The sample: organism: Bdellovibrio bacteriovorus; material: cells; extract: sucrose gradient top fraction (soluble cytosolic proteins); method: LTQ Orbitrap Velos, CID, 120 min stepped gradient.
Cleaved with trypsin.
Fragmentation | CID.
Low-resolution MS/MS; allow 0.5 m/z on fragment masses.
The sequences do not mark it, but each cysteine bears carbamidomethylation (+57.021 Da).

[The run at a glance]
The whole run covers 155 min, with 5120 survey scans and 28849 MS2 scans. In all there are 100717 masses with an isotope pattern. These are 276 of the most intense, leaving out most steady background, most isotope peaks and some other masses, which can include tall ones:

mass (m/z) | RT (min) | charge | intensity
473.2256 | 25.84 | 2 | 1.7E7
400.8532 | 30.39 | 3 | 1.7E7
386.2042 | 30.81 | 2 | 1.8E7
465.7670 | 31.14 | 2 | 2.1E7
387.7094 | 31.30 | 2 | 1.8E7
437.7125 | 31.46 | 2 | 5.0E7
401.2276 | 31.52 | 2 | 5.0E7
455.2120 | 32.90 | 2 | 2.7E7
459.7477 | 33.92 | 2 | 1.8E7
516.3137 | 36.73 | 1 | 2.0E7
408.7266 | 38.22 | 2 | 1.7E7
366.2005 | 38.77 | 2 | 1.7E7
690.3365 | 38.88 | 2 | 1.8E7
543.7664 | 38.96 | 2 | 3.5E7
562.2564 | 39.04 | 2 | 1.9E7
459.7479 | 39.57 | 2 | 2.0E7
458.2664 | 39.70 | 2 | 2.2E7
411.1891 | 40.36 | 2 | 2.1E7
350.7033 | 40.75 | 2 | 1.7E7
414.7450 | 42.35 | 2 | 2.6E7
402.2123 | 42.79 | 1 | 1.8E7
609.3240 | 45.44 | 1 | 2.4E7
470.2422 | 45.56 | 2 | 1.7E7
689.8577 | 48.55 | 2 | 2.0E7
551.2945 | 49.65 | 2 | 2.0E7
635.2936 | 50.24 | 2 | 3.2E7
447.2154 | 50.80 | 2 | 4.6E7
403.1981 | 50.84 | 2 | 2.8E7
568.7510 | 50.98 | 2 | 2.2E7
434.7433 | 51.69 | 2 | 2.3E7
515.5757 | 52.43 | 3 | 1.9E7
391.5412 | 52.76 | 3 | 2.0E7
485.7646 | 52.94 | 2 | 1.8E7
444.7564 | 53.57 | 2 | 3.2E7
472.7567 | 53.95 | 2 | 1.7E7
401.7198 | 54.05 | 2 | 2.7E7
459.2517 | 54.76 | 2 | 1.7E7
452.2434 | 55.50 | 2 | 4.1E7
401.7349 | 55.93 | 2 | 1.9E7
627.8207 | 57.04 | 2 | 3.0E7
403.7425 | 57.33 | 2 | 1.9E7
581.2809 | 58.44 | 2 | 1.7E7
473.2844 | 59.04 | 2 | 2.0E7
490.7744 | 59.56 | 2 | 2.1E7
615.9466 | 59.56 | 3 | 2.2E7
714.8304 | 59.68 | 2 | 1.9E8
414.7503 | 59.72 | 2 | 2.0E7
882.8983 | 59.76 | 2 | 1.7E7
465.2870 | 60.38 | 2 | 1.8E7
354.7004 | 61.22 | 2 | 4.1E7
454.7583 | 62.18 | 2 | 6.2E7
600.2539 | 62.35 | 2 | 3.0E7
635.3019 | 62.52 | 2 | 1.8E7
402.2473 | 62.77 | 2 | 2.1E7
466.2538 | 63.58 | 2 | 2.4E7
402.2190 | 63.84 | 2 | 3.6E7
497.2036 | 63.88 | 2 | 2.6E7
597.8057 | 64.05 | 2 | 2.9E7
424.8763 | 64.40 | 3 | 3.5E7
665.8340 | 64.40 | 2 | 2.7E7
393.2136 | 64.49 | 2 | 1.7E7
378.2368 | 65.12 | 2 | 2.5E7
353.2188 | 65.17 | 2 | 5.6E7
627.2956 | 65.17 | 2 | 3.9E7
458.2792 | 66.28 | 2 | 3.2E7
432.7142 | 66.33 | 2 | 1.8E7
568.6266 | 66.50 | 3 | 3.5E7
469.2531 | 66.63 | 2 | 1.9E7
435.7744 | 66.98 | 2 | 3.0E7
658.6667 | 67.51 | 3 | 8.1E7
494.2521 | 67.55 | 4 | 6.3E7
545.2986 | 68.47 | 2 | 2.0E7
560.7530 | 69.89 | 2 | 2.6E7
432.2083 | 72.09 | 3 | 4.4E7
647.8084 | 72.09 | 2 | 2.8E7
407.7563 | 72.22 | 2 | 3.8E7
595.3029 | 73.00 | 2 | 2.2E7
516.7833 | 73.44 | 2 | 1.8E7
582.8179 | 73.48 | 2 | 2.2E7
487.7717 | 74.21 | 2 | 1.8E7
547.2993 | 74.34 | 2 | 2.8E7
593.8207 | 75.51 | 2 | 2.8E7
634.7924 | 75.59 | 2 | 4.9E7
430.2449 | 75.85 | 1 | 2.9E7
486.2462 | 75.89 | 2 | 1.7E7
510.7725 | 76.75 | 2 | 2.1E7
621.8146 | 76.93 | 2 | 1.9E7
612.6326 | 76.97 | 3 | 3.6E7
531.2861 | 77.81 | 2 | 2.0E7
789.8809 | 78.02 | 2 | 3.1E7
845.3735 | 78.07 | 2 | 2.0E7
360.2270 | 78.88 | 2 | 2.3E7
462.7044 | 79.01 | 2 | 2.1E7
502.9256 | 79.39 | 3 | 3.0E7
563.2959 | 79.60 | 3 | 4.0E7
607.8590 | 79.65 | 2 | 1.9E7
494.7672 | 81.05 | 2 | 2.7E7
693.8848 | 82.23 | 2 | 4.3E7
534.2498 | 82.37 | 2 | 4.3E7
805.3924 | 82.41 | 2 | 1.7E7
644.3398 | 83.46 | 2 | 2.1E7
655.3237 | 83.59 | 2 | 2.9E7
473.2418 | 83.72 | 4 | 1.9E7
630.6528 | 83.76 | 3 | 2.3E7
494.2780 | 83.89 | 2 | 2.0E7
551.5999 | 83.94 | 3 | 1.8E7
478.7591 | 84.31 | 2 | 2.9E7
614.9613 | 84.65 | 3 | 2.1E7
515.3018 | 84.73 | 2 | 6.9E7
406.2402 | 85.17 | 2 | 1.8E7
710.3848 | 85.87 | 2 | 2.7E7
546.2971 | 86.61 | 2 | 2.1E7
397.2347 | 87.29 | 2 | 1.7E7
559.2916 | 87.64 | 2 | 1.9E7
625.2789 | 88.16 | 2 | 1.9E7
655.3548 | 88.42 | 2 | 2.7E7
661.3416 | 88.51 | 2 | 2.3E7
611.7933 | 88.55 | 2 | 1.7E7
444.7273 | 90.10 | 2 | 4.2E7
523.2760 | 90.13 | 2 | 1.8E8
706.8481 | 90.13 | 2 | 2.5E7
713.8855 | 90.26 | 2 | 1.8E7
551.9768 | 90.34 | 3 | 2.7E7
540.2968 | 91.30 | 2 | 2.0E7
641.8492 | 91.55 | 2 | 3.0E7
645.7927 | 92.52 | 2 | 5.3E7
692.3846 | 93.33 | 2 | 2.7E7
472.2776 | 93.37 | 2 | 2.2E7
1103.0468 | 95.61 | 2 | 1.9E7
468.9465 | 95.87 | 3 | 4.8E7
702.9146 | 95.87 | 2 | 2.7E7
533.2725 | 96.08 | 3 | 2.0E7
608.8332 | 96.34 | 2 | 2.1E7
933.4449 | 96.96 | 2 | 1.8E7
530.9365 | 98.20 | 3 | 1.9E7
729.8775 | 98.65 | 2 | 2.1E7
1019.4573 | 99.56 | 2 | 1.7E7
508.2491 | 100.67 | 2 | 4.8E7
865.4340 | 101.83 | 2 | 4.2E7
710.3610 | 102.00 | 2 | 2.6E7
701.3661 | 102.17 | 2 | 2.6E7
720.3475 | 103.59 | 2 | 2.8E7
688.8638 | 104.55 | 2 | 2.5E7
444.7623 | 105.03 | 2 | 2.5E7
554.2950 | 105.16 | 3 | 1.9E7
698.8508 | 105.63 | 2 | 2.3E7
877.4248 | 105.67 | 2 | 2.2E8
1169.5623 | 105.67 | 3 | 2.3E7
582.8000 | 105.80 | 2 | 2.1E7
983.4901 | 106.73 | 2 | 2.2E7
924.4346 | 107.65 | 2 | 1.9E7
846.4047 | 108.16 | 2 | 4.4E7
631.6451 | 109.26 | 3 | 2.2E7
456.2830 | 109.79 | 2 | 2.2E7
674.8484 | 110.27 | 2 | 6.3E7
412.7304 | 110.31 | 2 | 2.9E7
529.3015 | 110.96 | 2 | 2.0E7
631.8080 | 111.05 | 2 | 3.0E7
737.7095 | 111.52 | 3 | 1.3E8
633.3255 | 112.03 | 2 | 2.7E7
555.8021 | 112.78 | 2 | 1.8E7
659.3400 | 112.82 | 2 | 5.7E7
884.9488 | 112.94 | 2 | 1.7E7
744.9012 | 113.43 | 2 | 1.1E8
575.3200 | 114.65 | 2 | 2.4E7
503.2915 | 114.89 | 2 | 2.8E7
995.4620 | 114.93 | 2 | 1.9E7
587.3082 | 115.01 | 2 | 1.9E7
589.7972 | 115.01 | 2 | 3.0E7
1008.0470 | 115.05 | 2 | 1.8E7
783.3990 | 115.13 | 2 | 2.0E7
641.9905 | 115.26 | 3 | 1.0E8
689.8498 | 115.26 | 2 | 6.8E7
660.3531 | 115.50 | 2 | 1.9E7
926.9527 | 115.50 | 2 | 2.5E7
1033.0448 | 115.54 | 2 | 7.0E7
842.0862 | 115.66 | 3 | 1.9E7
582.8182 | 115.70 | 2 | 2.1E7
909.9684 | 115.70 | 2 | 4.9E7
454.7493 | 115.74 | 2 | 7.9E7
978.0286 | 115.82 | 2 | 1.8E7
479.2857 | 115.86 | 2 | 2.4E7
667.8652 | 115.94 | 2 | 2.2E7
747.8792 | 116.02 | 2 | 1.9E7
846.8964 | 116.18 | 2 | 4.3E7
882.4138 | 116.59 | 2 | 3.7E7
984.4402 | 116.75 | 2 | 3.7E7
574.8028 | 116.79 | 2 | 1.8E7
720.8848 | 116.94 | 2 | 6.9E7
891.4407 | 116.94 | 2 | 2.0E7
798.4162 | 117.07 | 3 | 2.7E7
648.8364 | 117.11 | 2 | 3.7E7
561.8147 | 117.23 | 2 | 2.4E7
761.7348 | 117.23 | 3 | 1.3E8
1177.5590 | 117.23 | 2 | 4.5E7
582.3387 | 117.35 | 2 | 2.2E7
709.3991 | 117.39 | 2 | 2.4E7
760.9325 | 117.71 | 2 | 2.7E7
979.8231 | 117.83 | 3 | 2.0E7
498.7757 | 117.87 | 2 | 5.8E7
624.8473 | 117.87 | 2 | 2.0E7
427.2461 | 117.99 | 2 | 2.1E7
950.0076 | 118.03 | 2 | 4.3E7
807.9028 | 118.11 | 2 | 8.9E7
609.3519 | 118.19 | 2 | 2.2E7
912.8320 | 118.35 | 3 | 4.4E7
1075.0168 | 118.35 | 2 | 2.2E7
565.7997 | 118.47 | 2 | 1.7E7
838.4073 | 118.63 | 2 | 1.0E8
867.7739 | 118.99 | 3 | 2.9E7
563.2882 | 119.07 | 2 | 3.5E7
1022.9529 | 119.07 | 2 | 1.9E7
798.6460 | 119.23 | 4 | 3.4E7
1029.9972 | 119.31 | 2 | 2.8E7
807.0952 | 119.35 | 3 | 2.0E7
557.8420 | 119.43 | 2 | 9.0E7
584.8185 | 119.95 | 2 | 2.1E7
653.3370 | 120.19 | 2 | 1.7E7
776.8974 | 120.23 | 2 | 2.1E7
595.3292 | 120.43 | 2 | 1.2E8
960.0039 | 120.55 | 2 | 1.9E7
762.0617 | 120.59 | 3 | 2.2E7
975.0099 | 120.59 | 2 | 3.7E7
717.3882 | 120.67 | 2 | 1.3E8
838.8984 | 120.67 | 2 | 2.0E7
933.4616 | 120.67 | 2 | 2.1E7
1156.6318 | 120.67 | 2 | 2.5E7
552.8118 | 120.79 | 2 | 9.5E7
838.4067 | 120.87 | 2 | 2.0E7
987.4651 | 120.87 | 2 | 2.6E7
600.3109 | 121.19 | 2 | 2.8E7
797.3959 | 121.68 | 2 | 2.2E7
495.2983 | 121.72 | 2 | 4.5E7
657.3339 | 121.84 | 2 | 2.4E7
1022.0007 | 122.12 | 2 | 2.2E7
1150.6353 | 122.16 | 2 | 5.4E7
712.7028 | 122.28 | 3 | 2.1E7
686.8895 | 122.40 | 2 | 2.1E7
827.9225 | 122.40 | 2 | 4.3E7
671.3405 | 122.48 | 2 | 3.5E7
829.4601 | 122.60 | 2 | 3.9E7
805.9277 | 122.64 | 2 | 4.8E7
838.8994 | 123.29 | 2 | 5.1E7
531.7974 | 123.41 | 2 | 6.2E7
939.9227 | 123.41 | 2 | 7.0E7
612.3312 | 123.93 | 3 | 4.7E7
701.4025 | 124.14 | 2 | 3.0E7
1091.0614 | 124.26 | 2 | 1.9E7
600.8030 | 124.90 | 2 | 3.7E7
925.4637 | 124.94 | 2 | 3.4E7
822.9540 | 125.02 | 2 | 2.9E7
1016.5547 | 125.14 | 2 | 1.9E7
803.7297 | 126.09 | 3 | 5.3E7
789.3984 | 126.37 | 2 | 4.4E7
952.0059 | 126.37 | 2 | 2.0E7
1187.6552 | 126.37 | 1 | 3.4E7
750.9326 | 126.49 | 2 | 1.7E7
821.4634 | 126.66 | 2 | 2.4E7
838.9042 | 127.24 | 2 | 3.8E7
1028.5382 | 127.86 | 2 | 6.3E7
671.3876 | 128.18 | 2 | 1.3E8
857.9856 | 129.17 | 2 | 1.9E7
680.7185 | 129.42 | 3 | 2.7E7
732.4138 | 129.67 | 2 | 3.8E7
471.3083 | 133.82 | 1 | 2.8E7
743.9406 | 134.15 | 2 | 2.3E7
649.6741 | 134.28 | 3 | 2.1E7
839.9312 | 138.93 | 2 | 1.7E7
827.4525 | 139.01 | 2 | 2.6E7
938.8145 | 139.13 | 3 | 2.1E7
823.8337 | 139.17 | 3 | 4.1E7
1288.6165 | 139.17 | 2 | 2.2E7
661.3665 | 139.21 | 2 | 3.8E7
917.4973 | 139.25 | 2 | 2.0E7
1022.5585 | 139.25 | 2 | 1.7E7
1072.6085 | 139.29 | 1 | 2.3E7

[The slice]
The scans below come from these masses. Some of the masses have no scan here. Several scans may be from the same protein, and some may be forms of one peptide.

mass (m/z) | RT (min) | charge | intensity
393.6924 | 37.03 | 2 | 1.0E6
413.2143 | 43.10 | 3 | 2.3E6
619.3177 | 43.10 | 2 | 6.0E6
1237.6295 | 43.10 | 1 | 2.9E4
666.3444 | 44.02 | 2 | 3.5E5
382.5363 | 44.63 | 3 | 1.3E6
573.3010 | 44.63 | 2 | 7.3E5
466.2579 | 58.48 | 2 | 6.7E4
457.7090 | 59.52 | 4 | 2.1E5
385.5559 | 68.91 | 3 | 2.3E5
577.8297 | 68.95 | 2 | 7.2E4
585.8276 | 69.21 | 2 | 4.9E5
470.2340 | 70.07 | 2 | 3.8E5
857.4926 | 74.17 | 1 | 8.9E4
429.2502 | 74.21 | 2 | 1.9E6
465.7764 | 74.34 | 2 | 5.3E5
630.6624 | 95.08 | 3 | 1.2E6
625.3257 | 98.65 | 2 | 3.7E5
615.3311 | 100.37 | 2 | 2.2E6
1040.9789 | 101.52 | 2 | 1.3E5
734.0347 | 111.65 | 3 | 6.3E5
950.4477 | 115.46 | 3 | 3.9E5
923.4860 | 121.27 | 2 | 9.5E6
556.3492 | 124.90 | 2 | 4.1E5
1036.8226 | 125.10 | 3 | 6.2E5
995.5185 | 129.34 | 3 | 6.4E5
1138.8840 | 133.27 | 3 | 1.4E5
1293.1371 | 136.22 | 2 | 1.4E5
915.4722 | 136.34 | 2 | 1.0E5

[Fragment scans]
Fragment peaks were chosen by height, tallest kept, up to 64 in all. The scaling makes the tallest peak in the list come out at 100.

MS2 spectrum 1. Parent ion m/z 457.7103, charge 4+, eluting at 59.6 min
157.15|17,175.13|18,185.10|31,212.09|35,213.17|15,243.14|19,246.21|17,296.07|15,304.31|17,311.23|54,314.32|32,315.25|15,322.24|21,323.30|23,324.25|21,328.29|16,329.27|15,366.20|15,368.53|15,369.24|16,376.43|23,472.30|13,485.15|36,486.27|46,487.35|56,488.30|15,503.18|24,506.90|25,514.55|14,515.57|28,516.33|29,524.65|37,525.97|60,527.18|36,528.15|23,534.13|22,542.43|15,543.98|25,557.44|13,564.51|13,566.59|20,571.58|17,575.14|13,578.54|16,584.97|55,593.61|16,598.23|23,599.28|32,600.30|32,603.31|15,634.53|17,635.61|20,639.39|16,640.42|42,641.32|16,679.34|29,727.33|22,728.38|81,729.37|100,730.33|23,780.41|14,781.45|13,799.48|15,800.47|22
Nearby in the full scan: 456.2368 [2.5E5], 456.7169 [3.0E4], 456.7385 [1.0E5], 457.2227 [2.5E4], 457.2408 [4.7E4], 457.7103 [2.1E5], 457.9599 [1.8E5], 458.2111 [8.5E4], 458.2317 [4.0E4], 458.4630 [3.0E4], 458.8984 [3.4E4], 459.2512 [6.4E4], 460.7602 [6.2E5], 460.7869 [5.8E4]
Fragment assignments: no ion series assigned
Best match: not identified

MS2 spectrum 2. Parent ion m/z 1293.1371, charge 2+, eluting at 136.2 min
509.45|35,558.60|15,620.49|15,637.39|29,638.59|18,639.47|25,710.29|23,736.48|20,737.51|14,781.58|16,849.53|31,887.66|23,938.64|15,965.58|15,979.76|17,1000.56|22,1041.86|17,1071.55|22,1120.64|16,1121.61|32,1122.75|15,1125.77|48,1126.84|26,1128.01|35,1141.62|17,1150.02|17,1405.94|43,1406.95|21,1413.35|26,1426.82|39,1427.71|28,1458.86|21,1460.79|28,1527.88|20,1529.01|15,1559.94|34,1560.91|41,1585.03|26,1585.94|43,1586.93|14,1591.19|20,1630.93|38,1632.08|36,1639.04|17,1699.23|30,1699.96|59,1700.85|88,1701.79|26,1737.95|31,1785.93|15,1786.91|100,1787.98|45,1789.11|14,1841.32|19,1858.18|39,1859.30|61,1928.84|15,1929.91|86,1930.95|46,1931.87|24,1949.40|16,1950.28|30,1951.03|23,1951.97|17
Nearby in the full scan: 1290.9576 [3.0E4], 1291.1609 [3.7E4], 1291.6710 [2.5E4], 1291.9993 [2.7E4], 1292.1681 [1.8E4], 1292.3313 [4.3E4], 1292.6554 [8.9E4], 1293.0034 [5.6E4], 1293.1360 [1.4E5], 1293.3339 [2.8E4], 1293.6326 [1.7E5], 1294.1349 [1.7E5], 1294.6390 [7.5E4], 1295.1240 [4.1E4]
Fragment assignments: no ion series assigned
Best match: unknown

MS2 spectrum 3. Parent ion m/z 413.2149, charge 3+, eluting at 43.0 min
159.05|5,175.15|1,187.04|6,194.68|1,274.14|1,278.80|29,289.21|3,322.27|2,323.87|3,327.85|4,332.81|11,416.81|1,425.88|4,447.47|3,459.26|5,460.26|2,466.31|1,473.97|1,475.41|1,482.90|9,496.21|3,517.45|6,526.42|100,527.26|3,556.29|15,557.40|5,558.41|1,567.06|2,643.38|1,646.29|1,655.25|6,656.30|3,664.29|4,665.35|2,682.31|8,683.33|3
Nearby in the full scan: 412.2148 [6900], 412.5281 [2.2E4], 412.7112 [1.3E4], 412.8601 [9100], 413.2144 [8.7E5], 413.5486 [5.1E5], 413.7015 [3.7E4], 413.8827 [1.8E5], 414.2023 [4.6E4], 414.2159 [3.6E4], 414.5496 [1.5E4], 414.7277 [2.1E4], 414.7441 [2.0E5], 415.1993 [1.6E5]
Fragment assignments:
y(4)	459.26
y(5)	556.29
y(5)^2	278.80
y(6)	643.38
y(8)^2	447.47
y(9)^2	482.90
y(10)^2	526.42
b(2)	187.04
b(7)	682.31
b(9)^2	425.88
y(10)-H2O^2	517.45
b(7)-H2O	664.29
b(7)-H2O^2	332.81
a(2)	159.05
y(4)+i	460.26
y(5)+i	557.40
b(7)-H2O+i	665.35
b(7)+i	683.33
Best match: DASAHLSPAVNR
Assignment confidence: 99%
Source protein: Dihydrolipoyllysine-residue succinyltransferase component of 2-oxoglutarate dehydrogenase complex (sucB, Q6MJP1)

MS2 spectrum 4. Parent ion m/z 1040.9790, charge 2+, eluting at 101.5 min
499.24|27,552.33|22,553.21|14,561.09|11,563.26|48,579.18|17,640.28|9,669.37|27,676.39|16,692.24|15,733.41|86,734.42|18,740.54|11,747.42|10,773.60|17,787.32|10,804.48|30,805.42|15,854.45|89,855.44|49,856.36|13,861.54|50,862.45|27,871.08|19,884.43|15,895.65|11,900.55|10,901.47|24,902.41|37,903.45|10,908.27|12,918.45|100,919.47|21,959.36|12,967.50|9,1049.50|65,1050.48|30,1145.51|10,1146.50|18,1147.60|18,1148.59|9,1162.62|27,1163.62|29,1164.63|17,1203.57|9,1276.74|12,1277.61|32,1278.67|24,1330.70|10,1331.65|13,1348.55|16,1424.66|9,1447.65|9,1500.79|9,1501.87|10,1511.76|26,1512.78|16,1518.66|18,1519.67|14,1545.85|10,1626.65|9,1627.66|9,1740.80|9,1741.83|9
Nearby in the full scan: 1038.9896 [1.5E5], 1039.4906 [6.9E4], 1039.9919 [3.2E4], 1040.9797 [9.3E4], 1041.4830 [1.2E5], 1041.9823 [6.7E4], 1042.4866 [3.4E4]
Fragment assignments:
y(5)	563.26
y(6)	676.39
y(7)	733.41
y(8)	804.48
y(9)	861.54
y(10)	918.45
y(11)	1049.50
y(12)	1162.62
y(13)	1277.61
y(14)	1424.66
y(15)	1511.76
y(16)	1626.65
y(17)	1740.80
y(17)^2	871.08
b(8)	919.47
b(10)	1163.62
b(13)	1348.55
b(15)	1518.66
b(5)-H2O	552.33
b(6)-NH3	640.28
b(7)-NH3	787.32
b(8)-NH3	902.41
b(10)-H2O	1145.51
b(10)-NH3	1146.50
b(11)-NH3	1203.57
b(13)-H2O	1330.70
b(13)-NH3	1331.65
b(15)-H2O	1500.79
b(8)-H2O or y(10)-NH3	901.47
y(7)+i	734.42
y(8)+i	805.42
y(9)+i	862.45
b(8)-NH3+i	903.45
y(11)+i	1050.48
b(10)+i	1164.63
y(13)+i	1278.67
y(15)+i	1512.78
b(15)+i	1519.67
y(16)+i	1627.66
y(17)+i	1741.83
Best match: QVINDSM[+15.9949]DIMGGAGISM[+15.9949]GPR
Assignment confidence: 99%
Source protein: Acyl-coenzyme A dehydrogenase (Bd2174, Q6ML47)

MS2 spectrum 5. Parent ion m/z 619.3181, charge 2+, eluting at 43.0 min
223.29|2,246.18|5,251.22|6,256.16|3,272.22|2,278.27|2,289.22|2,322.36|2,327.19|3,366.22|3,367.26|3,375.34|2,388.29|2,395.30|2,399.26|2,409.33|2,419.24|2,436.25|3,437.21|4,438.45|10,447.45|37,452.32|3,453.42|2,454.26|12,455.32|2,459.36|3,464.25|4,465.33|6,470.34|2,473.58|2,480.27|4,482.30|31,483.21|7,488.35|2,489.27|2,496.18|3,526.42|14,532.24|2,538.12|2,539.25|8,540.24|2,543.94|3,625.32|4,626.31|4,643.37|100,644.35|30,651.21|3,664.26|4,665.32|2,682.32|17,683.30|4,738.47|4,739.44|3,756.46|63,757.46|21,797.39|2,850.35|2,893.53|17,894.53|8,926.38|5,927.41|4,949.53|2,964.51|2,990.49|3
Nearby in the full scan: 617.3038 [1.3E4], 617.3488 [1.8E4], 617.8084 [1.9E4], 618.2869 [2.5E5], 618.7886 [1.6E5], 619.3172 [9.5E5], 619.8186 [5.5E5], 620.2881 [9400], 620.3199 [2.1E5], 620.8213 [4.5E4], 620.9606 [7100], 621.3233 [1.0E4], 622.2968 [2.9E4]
Same neutral mass as scan 3, in a different charge state and at about the same time. Recurring here: that scan's b(7), y(4), y(6), y(8)^2 and y(10)^2.
Fragment assignments:
y(2)	289.22
y(3)	388.29
y(4)	459.36
y(6)	643.37
y(7)	756.46
y(8)	893.53
y(8)^2	447.45
y(9)	964.51
y(10)^2	526.42
b(5)	482.30
b(7)	682.32
b(10)	949.53
y(5)-NH3	539.25
y(6)-H2O	625.32
y(7)-H2O	738.47
y(8)-H2O^2	438.45
b(3)-H2O	256.16
b(4)-H2O	327.19
b(5)-H2O	464.25
b(7)-H2O	664.26
a(3)	246.18
a(5)	454.26
b(5)+i	483.21
y(5)-NH3+i	540.24
y(6)+i	644.35
b(7)-H2O+i	665.32
b(7)+i	683.30
y(7)+i	757.46
y(8)+i	894.53
Best match: DASAHLSPAVNR
Assignment confidence: 99%
Source protein: Dihydrolipoyllysine-residue succinyltransferase component of 2-oxoglutarate dehydrogenase complex (sucB, Q6MJP1)

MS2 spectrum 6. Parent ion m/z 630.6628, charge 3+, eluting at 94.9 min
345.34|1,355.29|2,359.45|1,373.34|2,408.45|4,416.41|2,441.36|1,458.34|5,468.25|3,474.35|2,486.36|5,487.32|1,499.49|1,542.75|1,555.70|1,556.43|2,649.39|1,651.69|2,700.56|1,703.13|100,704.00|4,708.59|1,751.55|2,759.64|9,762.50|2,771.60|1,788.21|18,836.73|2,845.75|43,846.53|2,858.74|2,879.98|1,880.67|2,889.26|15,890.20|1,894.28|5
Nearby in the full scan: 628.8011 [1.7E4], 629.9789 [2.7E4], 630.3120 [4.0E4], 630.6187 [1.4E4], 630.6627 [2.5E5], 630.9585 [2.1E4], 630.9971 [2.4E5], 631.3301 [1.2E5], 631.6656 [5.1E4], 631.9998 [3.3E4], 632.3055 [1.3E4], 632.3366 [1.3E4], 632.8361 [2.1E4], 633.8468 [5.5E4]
Fragment assignments:
y(7)^2	408.45
y(12)^2	703.13
y(13)^2	759.64
y(14)^2	788.21
y(15)^2	845.75
y(16)^2	889.26
b(4)	373.34
b(5)	486.36
b(7)	762.50
y(15)-H2O^2	836.73
b(5)-H2O	468.25
a(5)	458.34
b(5)+i	487.32
Best match: LSDGIYLPTDRNEAIGR
Assignment confidence: 99%
Source protein: Acyl-coenzyme A dehydrogenase (Bd2174, Q6ML47)

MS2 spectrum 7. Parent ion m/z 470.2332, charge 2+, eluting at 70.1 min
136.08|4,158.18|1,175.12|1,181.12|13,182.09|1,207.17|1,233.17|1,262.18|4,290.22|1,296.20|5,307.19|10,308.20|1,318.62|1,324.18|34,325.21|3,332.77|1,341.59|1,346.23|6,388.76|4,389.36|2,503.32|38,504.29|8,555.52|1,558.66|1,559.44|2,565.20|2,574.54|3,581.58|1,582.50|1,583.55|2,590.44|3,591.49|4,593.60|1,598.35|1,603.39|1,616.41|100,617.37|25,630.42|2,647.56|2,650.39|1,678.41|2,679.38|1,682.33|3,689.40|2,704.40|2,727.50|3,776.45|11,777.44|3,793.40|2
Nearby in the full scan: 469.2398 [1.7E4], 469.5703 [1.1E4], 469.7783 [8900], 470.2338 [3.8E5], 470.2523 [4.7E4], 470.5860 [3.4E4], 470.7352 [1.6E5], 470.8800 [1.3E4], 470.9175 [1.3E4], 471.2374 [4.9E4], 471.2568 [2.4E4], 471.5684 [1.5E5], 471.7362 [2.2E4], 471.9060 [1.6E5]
Fragment assignments:
y(2)	262.18
y(5)	503.32
y(6)	616.41
y(7)	776.45
y(7)^2	388.76
b(2)	324.18
b(5)	565.20
b(7)	793.40
b(2)-NH3	307.19
a(2)	296.20
y(5)+i	504.29
y(6)+i	617.37
y(7)+i	777.44
Best match: YCLGAIDK
Assignment confidence: 85%
Alternatives: YCLGALDK, 15%
I/L variants: identical fragment masses.
Source protein: Acyl-coenzyme A dehydrogenase (Bd2174, Q6ML47)

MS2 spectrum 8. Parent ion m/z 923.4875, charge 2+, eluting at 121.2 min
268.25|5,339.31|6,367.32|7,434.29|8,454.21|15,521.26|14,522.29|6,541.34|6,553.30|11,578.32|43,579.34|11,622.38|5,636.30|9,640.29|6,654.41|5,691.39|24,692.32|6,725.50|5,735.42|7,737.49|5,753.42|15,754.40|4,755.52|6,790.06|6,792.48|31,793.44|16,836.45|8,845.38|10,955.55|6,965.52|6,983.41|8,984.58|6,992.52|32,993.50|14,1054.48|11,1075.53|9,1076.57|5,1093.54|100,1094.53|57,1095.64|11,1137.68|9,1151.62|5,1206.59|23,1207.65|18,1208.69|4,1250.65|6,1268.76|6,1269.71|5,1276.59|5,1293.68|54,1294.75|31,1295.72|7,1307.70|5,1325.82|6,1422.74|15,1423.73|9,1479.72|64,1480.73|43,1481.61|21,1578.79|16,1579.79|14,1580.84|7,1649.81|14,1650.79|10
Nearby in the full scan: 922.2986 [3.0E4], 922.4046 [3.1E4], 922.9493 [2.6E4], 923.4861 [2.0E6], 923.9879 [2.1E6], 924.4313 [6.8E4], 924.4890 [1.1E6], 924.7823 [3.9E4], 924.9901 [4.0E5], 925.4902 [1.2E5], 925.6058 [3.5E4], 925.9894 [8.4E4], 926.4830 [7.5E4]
Fragment assignments:
y(3)	434.29
y(4)	521.26
y(5)	578.32
y(6)	691.39
y(7)	792.48
y(9)	992.52
y(10)	1093.54
y(11)	1206.59
y(12)	1293.68
y(13)	1422.74
y(14)	1479.72
y(15)	1578.79
y(15)^2	790.06
y(16)	1649.81
b(3)	268.25
b(4)	367.32
b(6)	553.30
b(7)	640.29
b(8)	753.42
b(10)	983.41
b(11)	1054.48
b(13)	1268.76
b(14)	1325.82
y(8)-H2O	845.38
y(10)-H2O	1075.53
y(12)-NH3	1276.59
b(7)-H2O	622.38
b(8)-H2O	735.42
b(9)-H2O	836.45
b(10)-H2O	965.52
b(12)-H2O	1137.68
b(13)-H2O	1250.65
b(14)-H2O	1307.70
a(4)	339.31
a(8)	725.50
a(10)	955.55
y(4)+i	522.29
y(5)+i	579.34
y(6)+i	692.32
b(8)+i	754.40
y(7)+i	793.44
b(10)+i	984.58
y(9)+i	993.50
y(10)+i	1094.53
y(11)+i	1207.65
b(13)+i	1269.71
y(12)+i	1294.75
y(13)+i	1423.73
y(14)+i	1480.73
y(15)+i	1579.79
y(16)+i	1650.79
Best match: VPAVGESITEATIGSWTK
Assignment confidence: 99%
Source protein: Dihydrolipoyllysine-residue succinyltransferase component of 2-oxoglutarate dehydrogenase complex (sucB, Q6MJP1)

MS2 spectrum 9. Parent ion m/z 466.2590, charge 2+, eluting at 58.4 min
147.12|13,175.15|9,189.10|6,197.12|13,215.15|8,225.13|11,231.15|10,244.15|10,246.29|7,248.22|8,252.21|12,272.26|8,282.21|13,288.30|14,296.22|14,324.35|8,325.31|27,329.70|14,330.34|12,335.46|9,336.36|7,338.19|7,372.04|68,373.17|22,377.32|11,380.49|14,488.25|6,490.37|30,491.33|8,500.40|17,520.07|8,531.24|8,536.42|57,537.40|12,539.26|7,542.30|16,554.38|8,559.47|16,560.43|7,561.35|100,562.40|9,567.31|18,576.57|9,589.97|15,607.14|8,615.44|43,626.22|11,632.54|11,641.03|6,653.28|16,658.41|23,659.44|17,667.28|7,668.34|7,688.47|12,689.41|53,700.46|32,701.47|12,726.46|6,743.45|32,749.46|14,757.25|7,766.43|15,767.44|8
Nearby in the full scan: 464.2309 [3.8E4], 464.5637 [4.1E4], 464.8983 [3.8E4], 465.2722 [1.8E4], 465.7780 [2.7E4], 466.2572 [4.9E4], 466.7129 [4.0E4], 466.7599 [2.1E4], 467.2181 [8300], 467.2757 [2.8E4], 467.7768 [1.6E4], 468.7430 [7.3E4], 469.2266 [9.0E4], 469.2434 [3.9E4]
Fragment assignments: no ion series assigned
Best match: unknown

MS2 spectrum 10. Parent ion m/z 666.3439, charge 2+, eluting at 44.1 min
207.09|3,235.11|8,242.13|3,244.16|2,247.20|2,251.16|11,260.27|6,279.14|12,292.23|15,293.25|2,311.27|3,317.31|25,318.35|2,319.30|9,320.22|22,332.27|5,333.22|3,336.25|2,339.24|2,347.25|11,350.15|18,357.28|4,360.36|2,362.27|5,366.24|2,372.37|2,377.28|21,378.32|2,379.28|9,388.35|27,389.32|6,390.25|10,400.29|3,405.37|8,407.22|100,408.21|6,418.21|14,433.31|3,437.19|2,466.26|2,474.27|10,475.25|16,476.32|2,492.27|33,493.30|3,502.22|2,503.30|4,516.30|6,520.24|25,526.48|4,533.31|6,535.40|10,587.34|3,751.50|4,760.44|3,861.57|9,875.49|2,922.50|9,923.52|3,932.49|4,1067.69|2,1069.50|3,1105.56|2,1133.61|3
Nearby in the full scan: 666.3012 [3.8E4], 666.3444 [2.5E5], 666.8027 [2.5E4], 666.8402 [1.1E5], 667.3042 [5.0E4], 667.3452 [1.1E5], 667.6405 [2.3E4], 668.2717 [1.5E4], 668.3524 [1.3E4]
Fragment assignments: no ion series assigned
Best match: unidentified

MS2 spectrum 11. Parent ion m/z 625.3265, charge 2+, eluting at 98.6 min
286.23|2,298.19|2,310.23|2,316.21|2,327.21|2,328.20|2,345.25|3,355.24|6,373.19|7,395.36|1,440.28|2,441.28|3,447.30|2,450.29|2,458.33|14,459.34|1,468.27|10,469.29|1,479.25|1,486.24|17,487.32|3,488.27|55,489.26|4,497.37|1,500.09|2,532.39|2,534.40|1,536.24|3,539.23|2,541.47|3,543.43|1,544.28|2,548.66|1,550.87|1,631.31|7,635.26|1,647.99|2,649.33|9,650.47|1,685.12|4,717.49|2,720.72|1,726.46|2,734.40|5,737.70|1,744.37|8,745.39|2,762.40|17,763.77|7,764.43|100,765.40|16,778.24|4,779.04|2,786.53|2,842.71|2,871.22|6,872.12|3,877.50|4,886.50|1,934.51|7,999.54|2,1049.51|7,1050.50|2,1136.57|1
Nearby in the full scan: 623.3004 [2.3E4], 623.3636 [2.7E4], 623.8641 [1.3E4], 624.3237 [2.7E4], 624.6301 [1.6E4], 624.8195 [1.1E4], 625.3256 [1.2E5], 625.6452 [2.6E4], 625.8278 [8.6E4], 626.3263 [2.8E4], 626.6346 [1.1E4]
Fragment assignments:
y(4)	488.27
y(6)	764.43
y(7)	877.50
y(8)	934.51
y(9)	1049.51
b(5)	486.24
b(6)	649.33
b(7)	762.40
b(3)-H2O	298.19
b(4)-H2O	355.24
b(5)-H2O	468.27
b(6)-H2O	631.31
b(7)-H2O	744.37
a(4)	345.25
a(5)	458.33
a(7)	734.40
b(5)-H2O+i	469.29
b(5)+i	487.32
y(4)+i	489.26
b(6)+i	650.47
b(7)-H2O+i	745.39
y(6)+i	765.40
y(9)+i	1050.50
Best match: LSDGIYLPTDR
Assignment confidence: 99%
Source protein: Acyl-coenzyme A dehydrogenase (Bd2174, Q6ML47)

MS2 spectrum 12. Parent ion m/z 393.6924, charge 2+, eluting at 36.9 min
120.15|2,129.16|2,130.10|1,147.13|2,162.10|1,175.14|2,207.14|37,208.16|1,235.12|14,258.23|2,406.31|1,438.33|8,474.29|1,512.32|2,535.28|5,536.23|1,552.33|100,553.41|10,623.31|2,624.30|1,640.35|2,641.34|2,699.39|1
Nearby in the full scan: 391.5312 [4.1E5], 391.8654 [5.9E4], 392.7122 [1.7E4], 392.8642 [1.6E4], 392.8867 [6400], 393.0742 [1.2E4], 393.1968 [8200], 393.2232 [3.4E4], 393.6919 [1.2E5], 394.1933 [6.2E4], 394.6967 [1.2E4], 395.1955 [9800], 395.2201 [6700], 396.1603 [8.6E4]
Fragment assignments:
y(1)	147.13
y(5)	552.33
b(2)	235.12
b(6)	640.35
y(5)-NH3	535.28
a(2)	207.14
y(5)-NH3+i	536.23
y(5)+i	553.41
Best match: YAFSNGK
Assignment confidence: 70%
Source protein: histidine kinase (LMANV2_150019, A0AAQ1NU68, Leptospira interrogans), if the peptide is right

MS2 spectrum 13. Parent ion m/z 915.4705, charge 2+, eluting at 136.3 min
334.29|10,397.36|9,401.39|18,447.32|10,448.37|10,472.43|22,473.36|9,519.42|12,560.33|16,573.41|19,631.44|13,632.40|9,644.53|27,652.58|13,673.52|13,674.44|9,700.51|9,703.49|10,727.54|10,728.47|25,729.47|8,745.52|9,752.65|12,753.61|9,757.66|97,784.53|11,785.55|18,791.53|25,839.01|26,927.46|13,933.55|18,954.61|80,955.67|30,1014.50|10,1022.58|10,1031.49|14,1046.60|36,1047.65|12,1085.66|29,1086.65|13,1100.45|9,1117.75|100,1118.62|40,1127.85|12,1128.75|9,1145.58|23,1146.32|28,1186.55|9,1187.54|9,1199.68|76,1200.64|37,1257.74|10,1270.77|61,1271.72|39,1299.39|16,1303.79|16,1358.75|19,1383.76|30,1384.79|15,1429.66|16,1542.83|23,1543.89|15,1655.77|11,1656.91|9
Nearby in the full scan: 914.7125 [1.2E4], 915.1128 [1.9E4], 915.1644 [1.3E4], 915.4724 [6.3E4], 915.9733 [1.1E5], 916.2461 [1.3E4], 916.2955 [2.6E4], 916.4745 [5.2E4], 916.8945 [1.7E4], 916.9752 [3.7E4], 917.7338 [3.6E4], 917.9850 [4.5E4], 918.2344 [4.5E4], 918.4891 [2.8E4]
Fragment assignments:
y(3)	401.39
y(4)	472.43
y(5)	573.41
y(6)	644.53
y(7)	791.53
y(8)	954.61
y(9)	1085.66
y(10)	1199.68
y(11)	1270.77
y(12)	1383.76
b(3)	334.29
b(4)	447.32
b(5)	560.33
b(6)	631.44
b(7)	745.52
b(10)	1186.55
b(11)	1257.74
b(12)	1358.75
b(13)	1429.66
b(14)	1542.83
b(15)	1655.77
b(7)-H2O	727.54
b(7)-NH3	728.47
b(9)-NH3	1022.58
y(4)+i	473.36
b(7)-NH3+i	729.47
y(8)+i	955.67
y(9)+i	1086.65
y(10)+i	1200.64
y(11)+i	1271.72
y(12)+i	1384.79
b(14)+i	1543.89
b(15)+i	1656.91
Best match: FADILANMYM[+15.9949]ATAILR
Assignment confidence: 99%
Source protein: Acyl-coenzyme A dehydrogenase (Bd2174, Q6ML47)

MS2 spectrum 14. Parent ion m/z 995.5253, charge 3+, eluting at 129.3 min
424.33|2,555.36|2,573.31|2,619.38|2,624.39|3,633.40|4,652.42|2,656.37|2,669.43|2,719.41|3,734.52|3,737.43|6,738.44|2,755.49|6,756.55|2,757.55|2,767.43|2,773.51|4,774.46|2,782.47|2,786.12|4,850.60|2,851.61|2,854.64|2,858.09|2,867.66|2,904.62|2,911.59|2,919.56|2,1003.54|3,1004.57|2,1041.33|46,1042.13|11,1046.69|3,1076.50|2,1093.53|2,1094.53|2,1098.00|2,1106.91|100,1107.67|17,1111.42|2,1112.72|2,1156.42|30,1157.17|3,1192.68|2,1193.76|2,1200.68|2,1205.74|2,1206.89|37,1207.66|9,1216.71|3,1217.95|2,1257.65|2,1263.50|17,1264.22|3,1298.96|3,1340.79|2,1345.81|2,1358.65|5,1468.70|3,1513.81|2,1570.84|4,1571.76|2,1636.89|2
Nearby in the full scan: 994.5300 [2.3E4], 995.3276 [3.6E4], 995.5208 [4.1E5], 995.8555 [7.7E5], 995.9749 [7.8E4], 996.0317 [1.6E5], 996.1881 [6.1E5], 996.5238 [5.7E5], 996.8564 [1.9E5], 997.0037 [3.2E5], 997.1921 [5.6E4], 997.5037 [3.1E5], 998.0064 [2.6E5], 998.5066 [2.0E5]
Fragment assignments:
y(6)	619.38
y(8)	919.56
y(11)	1216.71
y(14)	1513.81
y(14)^2	757.55
y(15)	1570.84
y(15)^2	786.12
y(20)^2	1041.33
y(21)^2	1106.91
y(22)^2	1156.42
y(23)^2	1206.89
y(24)^2	1263.50
y(25)^2	1298.96
b(6)	573.31
b(8)	773.51
b(10)	1003.54
b(8)-H2O	755.49
b(8)-H2O+i	756.55
b(8)+i	774.46
b(10)+i	1004.57
y(15)+i	1571.76
Best match: SLSTAITVMVPNSLGPAELLAHYGTDAQK
Assignment confidence: 99%
Source protein: Acyl-coenzyme A dehydrogenase (Bd2174, Q6ML47)

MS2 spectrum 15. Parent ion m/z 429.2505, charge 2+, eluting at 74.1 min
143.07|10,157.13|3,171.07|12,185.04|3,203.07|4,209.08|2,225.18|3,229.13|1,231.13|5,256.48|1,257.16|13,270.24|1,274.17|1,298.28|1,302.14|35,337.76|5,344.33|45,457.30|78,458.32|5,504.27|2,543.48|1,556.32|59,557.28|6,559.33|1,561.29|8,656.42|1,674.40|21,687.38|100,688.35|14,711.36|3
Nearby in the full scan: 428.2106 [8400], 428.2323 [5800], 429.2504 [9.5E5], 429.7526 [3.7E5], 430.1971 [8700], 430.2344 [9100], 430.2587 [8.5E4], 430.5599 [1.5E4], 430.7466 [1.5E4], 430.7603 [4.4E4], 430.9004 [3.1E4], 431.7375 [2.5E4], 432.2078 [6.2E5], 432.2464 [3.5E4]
Fragment assignments:
y(4)	457.30
y(5)	556.32
y(6)	687.38
y(6)^2	344.33
b(2)	171.07
b(3)	302.14
b(7)	711.36
a(2)	143.07
a(3)	274.17
y(4)+i	458.32
y(5)+i	557.28
y(6)+i	688.35
Best match: GLMVPNVK
Assignment confidence: 99%
Source protein: Dihydrolipoyllysine-residue succinyltransferase component of 2-oxoglutarate dehydrogenase complex (sucB, Q6MJP1)

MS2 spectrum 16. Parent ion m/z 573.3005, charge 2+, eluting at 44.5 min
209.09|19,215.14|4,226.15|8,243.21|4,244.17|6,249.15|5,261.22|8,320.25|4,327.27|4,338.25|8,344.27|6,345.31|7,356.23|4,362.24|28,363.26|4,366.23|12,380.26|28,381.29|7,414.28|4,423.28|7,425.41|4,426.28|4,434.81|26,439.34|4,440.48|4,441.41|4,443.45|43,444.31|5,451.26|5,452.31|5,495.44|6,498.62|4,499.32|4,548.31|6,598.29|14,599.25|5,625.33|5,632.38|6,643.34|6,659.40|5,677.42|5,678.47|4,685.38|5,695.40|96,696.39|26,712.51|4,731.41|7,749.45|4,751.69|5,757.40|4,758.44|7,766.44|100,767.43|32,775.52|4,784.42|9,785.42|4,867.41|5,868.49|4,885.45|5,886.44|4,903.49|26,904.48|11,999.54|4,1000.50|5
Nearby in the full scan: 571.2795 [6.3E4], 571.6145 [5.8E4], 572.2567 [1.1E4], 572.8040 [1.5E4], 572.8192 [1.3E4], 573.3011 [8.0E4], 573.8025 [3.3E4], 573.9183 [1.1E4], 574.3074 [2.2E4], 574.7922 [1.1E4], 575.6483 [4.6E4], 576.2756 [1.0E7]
Fragment assignments:
y(2)	261.22
y(5)	548.31
y(6)	695.40
y(7)	766.44
y(8)	903.49
y(8)^2	452.31
b(3)	380.26
b(4)	451.26
b(5)	598.29
b(6)	685.38
b(7)	784.42
b(9)	999.54
y(2)-NH3	244.17
y(3)-H2O	344.27
y(6)-H2O	677.42
y(7)-NH3	749.45
b(2)-NH3	226.15
b(8)-H2O	867.41
a(2)	215.14
a(4)	423.28
y(3) or b(3)-H2O	362.24
b(8)^2 or y(8)-H2O^2	443.45
b(3)+i	381.29
b(5)+i	599.25
y(6)+i	696.39
y(7)+i	767.43
b(7)+i	785.42
y(8)+i	904.48
Best match: LEHAFSVTNK
Assignment confidence: 99%
Source protein: Acyl-coenzyme A dehydrogenase (Bd2174, Q6ML47)

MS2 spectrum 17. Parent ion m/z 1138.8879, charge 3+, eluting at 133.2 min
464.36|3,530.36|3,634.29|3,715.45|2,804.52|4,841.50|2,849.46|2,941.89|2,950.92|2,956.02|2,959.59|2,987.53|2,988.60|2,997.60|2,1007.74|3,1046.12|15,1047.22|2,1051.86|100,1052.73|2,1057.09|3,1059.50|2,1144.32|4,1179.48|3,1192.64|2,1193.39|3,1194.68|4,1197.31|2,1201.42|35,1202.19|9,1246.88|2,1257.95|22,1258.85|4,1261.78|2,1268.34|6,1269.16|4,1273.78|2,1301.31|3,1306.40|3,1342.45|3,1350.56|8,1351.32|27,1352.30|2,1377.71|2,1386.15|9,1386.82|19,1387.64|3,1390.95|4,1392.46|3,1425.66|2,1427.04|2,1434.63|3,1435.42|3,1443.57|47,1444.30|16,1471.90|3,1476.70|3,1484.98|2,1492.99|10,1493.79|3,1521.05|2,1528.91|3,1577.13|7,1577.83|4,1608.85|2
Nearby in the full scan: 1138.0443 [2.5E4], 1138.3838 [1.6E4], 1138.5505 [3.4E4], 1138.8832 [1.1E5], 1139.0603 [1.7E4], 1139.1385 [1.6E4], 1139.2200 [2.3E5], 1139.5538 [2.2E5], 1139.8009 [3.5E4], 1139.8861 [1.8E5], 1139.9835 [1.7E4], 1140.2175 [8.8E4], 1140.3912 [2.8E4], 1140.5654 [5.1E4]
Fragment assignments:
y(4)	464.36
y(6)	634.29
y(8)	804.52
y(11)	1194.68
y(13)	1471.90
y(14)	1608.85
y(16)^2	950.92
y(17)^2	1007.74
y(20)^2	1144.32
y(21)^2	1201.42
y(22)^2	1257.95
y(23)^2	1350.56
y(24)^2	1386.15
y(25)^2	1443.57
y(26)^2	1492.99
y(28)^2	1577.13
y(28)^3	1051.86
b(5)	530.36
b(7)	715.45
b(22)^2	1306.40
Best match: DFPAVNAWINGTDIEYHNYYNIGIAVSTEK
Assignment confidence: 99%
Source protein: Dihydrolipoyllysine-residue succinyltransferase component of 2-oxoglutarate dehydrogenase complex (sucB, Q6MJP1)

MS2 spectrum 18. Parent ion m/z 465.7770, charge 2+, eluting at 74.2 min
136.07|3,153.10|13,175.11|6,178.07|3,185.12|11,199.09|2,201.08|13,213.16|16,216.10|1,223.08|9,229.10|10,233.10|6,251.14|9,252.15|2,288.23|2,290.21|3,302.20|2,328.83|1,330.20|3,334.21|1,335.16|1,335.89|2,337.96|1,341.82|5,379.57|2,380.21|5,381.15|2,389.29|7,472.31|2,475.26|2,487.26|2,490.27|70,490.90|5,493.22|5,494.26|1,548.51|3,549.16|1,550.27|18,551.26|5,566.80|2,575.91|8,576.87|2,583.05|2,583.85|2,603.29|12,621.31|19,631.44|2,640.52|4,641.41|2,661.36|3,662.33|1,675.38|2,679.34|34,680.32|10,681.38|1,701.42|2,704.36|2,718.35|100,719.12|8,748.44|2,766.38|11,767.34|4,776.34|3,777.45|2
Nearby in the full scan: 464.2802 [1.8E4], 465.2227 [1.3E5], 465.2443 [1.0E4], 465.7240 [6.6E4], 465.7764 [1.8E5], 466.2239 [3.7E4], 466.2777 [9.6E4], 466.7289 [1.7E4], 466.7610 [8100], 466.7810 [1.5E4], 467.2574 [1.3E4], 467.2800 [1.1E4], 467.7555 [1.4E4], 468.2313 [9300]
Fragment assignments:
y(1)	175.11
y(3)	389.29
y(4)	490.27
y(5)	621.31
y(6)	718.35
b(2)	213.16
y(5)-H2O	603.29
y(6)-NH3	701.42
a(2)	185.12
Best match: LVPMTTIR
Assignment confidence: 99%
Source protein: Dihydrolipoyllysine-residue succinyltransferase component of 2-oxoglutarate dehydrogenase complex (sucB, Q6MJP1)

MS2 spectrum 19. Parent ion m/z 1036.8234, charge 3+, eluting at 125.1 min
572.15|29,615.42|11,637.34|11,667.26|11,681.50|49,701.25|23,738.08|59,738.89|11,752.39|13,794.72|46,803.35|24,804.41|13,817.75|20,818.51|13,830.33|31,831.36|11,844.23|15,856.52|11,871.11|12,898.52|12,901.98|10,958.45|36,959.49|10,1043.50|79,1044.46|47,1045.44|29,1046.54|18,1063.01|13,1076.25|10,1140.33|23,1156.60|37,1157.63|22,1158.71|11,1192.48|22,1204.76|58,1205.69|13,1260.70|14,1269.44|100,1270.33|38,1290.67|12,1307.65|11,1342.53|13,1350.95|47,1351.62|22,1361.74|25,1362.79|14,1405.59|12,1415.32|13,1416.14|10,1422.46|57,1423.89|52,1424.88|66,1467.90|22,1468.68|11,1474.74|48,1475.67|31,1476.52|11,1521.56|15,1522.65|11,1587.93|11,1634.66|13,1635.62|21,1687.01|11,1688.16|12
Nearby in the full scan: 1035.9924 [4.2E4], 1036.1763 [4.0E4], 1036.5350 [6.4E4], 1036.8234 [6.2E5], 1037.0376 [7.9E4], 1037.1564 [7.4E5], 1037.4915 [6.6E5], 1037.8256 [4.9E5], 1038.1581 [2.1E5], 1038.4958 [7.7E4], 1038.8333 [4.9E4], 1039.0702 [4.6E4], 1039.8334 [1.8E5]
Fragment assignments:
y(4)	572.15
y(5)	701.25
y(6)	830.33
y(7)	958.45
y(8)	1045.44
y(9)	1192.48
y(10)	1307.65
y(11)	1422.46
y(12)	1521.56
y(13)	1634.66
y(13)^2	817.75
b(8)	856.52
b(11)	1290.67
b(12)	1361.74
b(12)^2	681.50
b(13)	1474.74
b(13)^2	738.08
b(14)	1587.93
b(14)^2	794.72
b(15)	1687.01
b(15)^2	844.23
b(19)^2	1076.25
b(20)^2	1140.33
b(21)^2	1204.76
b(23)^2	1350.95
b(24)^2	1423.89
b(25)^2	1467.90
b(24)-H2O^2	1415.32
b(22)^2 or y(21)^2	1269.44
y(6)+i	831.36
y(7)+i	959.49
y(8)+i	1046.54
b(12)+i	1362.79
b(13)+i	1475.67
y(12)+i	1522.65
b(15)+i	1688.16
Best match: LIQESDAVRYDAILVDDFSQEEYM[+15.9949]SR
Assignment confidence: 99%
Source protein: Acyl-coenzyme A dehydrogenase (Bd2174, Q6ML47)

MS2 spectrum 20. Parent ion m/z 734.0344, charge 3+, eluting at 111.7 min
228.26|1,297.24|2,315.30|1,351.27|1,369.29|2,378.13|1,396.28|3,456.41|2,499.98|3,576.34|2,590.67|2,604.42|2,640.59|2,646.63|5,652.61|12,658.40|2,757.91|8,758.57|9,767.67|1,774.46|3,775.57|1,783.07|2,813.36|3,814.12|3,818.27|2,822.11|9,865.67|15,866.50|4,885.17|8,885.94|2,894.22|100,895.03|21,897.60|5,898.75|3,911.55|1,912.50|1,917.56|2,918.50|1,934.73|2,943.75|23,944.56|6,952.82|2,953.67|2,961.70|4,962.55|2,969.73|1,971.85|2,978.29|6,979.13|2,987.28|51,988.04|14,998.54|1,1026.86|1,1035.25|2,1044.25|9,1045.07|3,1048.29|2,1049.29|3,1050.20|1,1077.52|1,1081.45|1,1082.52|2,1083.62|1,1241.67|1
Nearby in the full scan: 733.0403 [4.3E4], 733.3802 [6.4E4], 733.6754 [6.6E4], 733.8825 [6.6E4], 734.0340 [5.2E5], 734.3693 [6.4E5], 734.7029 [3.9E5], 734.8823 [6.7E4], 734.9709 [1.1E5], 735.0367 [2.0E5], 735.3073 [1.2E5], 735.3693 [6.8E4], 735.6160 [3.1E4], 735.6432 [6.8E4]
Fragment assignments:
y(6)	604.42
y(8)	774.46
y(9)^2	456.41
y(12)	1241.67
y(15)^2	757.91
y(16)^2	822.11
y(17)^2	865.67
y(18)^2	894.22
y(19)^2	943.75
y(20)^2	987.28
y(21)^2	1044.25
y(18)-H2O^2	885.17
y(20)-H2O^3	652.61
b(3)-H2O	297.24
b(4)-H2O	396.28
y(8)+i	775.57
Best match: INSVGSQASDGWSHGIAAAMLK
Assignment confidence: 99%
Source protein: Acyl-coenzyme A dehydrogenase (Bd2174, Q6ML47)

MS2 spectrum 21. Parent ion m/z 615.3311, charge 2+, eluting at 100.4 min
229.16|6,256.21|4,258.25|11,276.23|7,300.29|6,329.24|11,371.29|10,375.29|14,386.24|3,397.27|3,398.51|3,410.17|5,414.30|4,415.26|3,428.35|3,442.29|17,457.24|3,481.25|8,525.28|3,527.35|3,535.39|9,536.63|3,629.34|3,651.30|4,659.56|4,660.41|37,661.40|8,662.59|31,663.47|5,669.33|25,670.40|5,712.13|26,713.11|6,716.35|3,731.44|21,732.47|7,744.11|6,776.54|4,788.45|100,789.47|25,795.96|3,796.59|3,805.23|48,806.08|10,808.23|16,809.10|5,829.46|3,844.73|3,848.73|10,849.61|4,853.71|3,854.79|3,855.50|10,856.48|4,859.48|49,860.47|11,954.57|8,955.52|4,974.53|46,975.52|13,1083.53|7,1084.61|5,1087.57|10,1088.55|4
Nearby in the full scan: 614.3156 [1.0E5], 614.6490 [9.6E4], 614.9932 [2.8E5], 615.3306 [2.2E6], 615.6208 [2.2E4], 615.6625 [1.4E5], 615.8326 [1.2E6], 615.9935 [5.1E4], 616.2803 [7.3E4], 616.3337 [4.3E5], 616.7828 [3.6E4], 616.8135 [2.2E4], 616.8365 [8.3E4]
Fragment assignments:
y(2)	276.23
y(3)	375.29
y(5)	660.41
y(6)	731.44
y(7)	788.45
y(8)	859.48
y(9)	974.53
y(10)	1087.57
b(3)	256.21
b(4)	371.29
b(5)	442.29
b(8)	669.33
b(9)	855.50
b(10)	954.57
b(11)	1083.53
y(2)-H2O	258.25
y(10)-H2O^2	535.39
b(6)-H2O	481.25
b(8)-H2O	651.30
a(5)	414.30
y(5)+i	661.40
b(8)+i	670.40
y(6)+i	732.47
y(7)+i	789.47
b(9)+i	856.48
y(8)+i	860.47
b(10)+i	955.52
y(9)+i	975.52
b(11)+i	1084.61
y(10)+i	1088.55
Best match: AALDAGAVWVEK
Assignment confidence: 99%
Source protein: Acyl-coenzyme A dehydrogenase (Bd2174, Q6ML47)

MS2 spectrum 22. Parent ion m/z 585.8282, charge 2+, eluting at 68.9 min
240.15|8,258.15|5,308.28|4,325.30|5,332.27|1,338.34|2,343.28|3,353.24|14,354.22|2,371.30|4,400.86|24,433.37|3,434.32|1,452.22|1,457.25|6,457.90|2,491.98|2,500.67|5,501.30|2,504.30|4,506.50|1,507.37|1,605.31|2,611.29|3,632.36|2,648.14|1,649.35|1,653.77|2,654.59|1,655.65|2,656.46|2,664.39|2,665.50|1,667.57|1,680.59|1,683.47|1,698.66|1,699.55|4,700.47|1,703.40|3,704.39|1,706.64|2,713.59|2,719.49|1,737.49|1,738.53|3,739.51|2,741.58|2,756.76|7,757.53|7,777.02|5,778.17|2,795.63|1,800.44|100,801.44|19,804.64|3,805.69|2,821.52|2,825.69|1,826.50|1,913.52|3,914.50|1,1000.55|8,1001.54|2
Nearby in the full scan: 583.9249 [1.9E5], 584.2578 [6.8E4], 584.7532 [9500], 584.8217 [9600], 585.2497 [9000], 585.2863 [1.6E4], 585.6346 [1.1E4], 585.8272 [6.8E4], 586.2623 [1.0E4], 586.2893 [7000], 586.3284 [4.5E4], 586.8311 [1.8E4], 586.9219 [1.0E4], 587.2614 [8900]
Fragment assignments:
y(5)	433.37
y(6)	504.30
y(7)	632.36
y(8)	703.40
y(9)	800.44
y(9)^2	400.86
y(10)	913.52
y(10)^2	457.25
y(11)	1000.55
b(4)	371.30
b(8)	738.53
b(3)-H2O	240.15
b(4)-H2O	353.24
a(4)	343.28
b(4)-H2O+i	354.22
y(8)+i	704.39
b(8)+i	739.51
y(9)+i	801.44
y(10)+i	914.50
y(11)+i	1001.54
Best match: GISLPAQATGGAK
Assignment confidence: 99%
Source protein: Acyl-coenzyme A dehydrogenase (Bd2174, Q6ML47)

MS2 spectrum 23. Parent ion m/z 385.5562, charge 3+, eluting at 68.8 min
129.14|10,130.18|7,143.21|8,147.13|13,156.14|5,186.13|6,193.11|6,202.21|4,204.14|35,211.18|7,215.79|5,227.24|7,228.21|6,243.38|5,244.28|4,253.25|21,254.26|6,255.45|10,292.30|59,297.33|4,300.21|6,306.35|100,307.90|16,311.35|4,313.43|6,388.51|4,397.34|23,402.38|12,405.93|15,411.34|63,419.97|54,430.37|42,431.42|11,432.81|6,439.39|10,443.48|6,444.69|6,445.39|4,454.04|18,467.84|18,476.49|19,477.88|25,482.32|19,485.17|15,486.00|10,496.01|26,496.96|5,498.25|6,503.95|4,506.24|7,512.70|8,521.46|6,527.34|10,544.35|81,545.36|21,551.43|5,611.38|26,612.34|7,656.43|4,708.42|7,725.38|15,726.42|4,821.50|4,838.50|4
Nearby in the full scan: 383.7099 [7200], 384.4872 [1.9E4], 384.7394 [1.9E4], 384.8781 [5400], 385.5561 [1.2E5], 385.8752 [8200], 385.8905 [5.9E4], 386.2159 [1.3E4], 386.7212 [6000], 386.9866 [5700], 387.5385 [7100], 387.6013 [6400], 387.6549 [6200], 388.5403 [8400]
Fragment assignments:
y(1)	147.13
y(2)	204.14
y(4)	430.37
y(5)	544.35
y(8)^2	443.48
y(9)^2	521.46
b(3)^2	193.11
b(4)	482.32
b(5)	611.38
b(5)^2	306.35
b(6)	725.38
b(7)	838.50
b(7)^2	419.97
b(8)^2	476.49
y(1)-H2O	129.14
y(2)-H2O	186.13
y(3)-NH3	300.21
y(5)-NH3	527.34
y(6)-NH3	656.43
b(2)-NH3	253.25
b(9)-H2O^2	496.01
y(4)+i	431.42
y(5)+i	545.36
b(5)+i	612.34
b(6)+i	726.42
Best match: LRDPENLLGK
Assignment confidence: 99%
Source protein: Acyl-coenzyme A dehydrogenase (Bd2174, Q6ML47)

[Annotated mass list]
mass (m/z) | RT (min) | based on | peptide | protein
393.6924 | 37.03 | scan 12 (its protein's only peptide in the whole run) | YAFSNGK (uncertain) | histidine kinase (A0AAQ1NU68), if the peptide is right (rests on one peptide)
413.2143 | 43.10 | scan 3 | DASAHLSPAVNR | sucB
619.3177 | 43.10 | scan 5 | DASAHLSPAVNR | sucB
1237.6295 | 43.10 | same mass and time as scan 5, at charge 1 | DASAHLSPAVNR | sucB
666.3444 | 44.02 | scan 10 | not assigned | -
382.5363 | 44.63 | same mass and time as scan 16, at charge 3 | LEHAFSVTNK | Acyl-coenzyme A dehydrogenase (Q6ML47)
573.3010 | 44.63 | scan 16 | LEHAFSVTNK | Acyl-coenzyme A dehydrogenase (Q6ML47)
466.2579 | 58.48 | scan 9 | not assigned | -
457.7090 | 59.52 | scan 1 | not assigned | -
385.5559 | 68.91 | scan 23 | LRDPENLLGK | Acyl-coenzyme A dehydrogenase (Q6ML47)
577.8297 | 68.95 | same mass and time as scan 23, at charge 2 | LRDPENLLGK | Acyl-coenzyme A dehydrogenase (Q6ML47)
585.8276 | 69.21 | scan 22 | GISLPAQATGGAK | Acyl-coenzyme A dehydrogenase (Q6ML47)
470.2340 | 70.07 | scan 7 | YCLGAIDK | Acyl-coenzyme A dehydrogenase (Q6ML47)
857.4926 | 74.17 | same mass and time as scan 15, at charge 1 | GLMVPNVK | sucB
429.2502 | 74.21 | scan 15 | GLMVPNVK | sucB
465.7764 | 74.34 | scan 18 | LVPMTTIR | sucB
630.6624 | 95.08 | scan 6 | LSDGIYLPTDRNEAIGR | Acyl-coenzyme A dehydrogenase (Q6ML47)
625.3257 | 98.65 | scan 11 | LSDGIYLPTDR | Acyl-coenzyme A dehydrogenase (Q6ML47)
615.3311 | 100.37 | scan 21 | AALDAGAVWVEK | Acyl-coenzyme A dehydrogenase (Q6ML47)
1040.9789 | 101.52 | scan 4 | QVINDSM[+15.9949]DIMGGAGISM[+15.9949]GPR | Acyl-coenzyme A dehydrogenase (Q6ML47)
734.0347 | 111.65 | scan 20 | INSVGSQASDGWSHGIAAAMLK | Acyl-coenzyme A dehydrogenase (Q6ML47)
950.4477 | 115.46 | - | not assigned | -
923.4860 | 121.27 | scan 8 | VPAVGESITEATIGSWTK | sucB
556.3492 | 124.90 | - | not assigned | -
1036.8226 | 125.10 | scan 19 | LIQESDAVRYDAILVDDFSQEEYM[+15.9949]SR | Acyl-coenzyme A dehydrogenase (Q6ML47)
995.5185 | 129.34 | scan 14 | SLSTAITVMVPNSLGPAELLAHYGTDAQK | Acyl-coenzyme A dehydrogenase (Q6ML47)
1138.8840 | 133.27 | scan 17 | DFPAVNAWINGTDIEYHNYYNIGIAVSTEK | sucB
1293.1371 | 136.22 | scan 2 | not assigned | -
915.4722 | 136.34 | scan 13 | FADILANMYM[+15.9949]ATAILR | Acyl-coenzyme A dehydrogenase (Q6ML47)

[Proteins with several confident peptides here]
- Scans 3, 5, 8, 15, 17 and 18: 5 peptides of Dihydrolipoyllysine-residue succinyltransferase component of 2-oxoglutarate dehydrogenase complex (sucB, Q6MJP1). These scans cover residues 7-24, 117-128, 192-199 and 262-299 of its 419 residues.
- Scans 4, 6, 7, 11, 13, 14, 16, 19, 20, 21, 22 and 23: 12 peptides of Acyl-coenzyme A dehydrogenase (Bd2174, Q6ML47). These scans cover residues 101-112, 205-233, 303-312, 384-396, 442-449, 470-489, 621-636, 692-713, 721-747 and 789-814 of its 816 residues.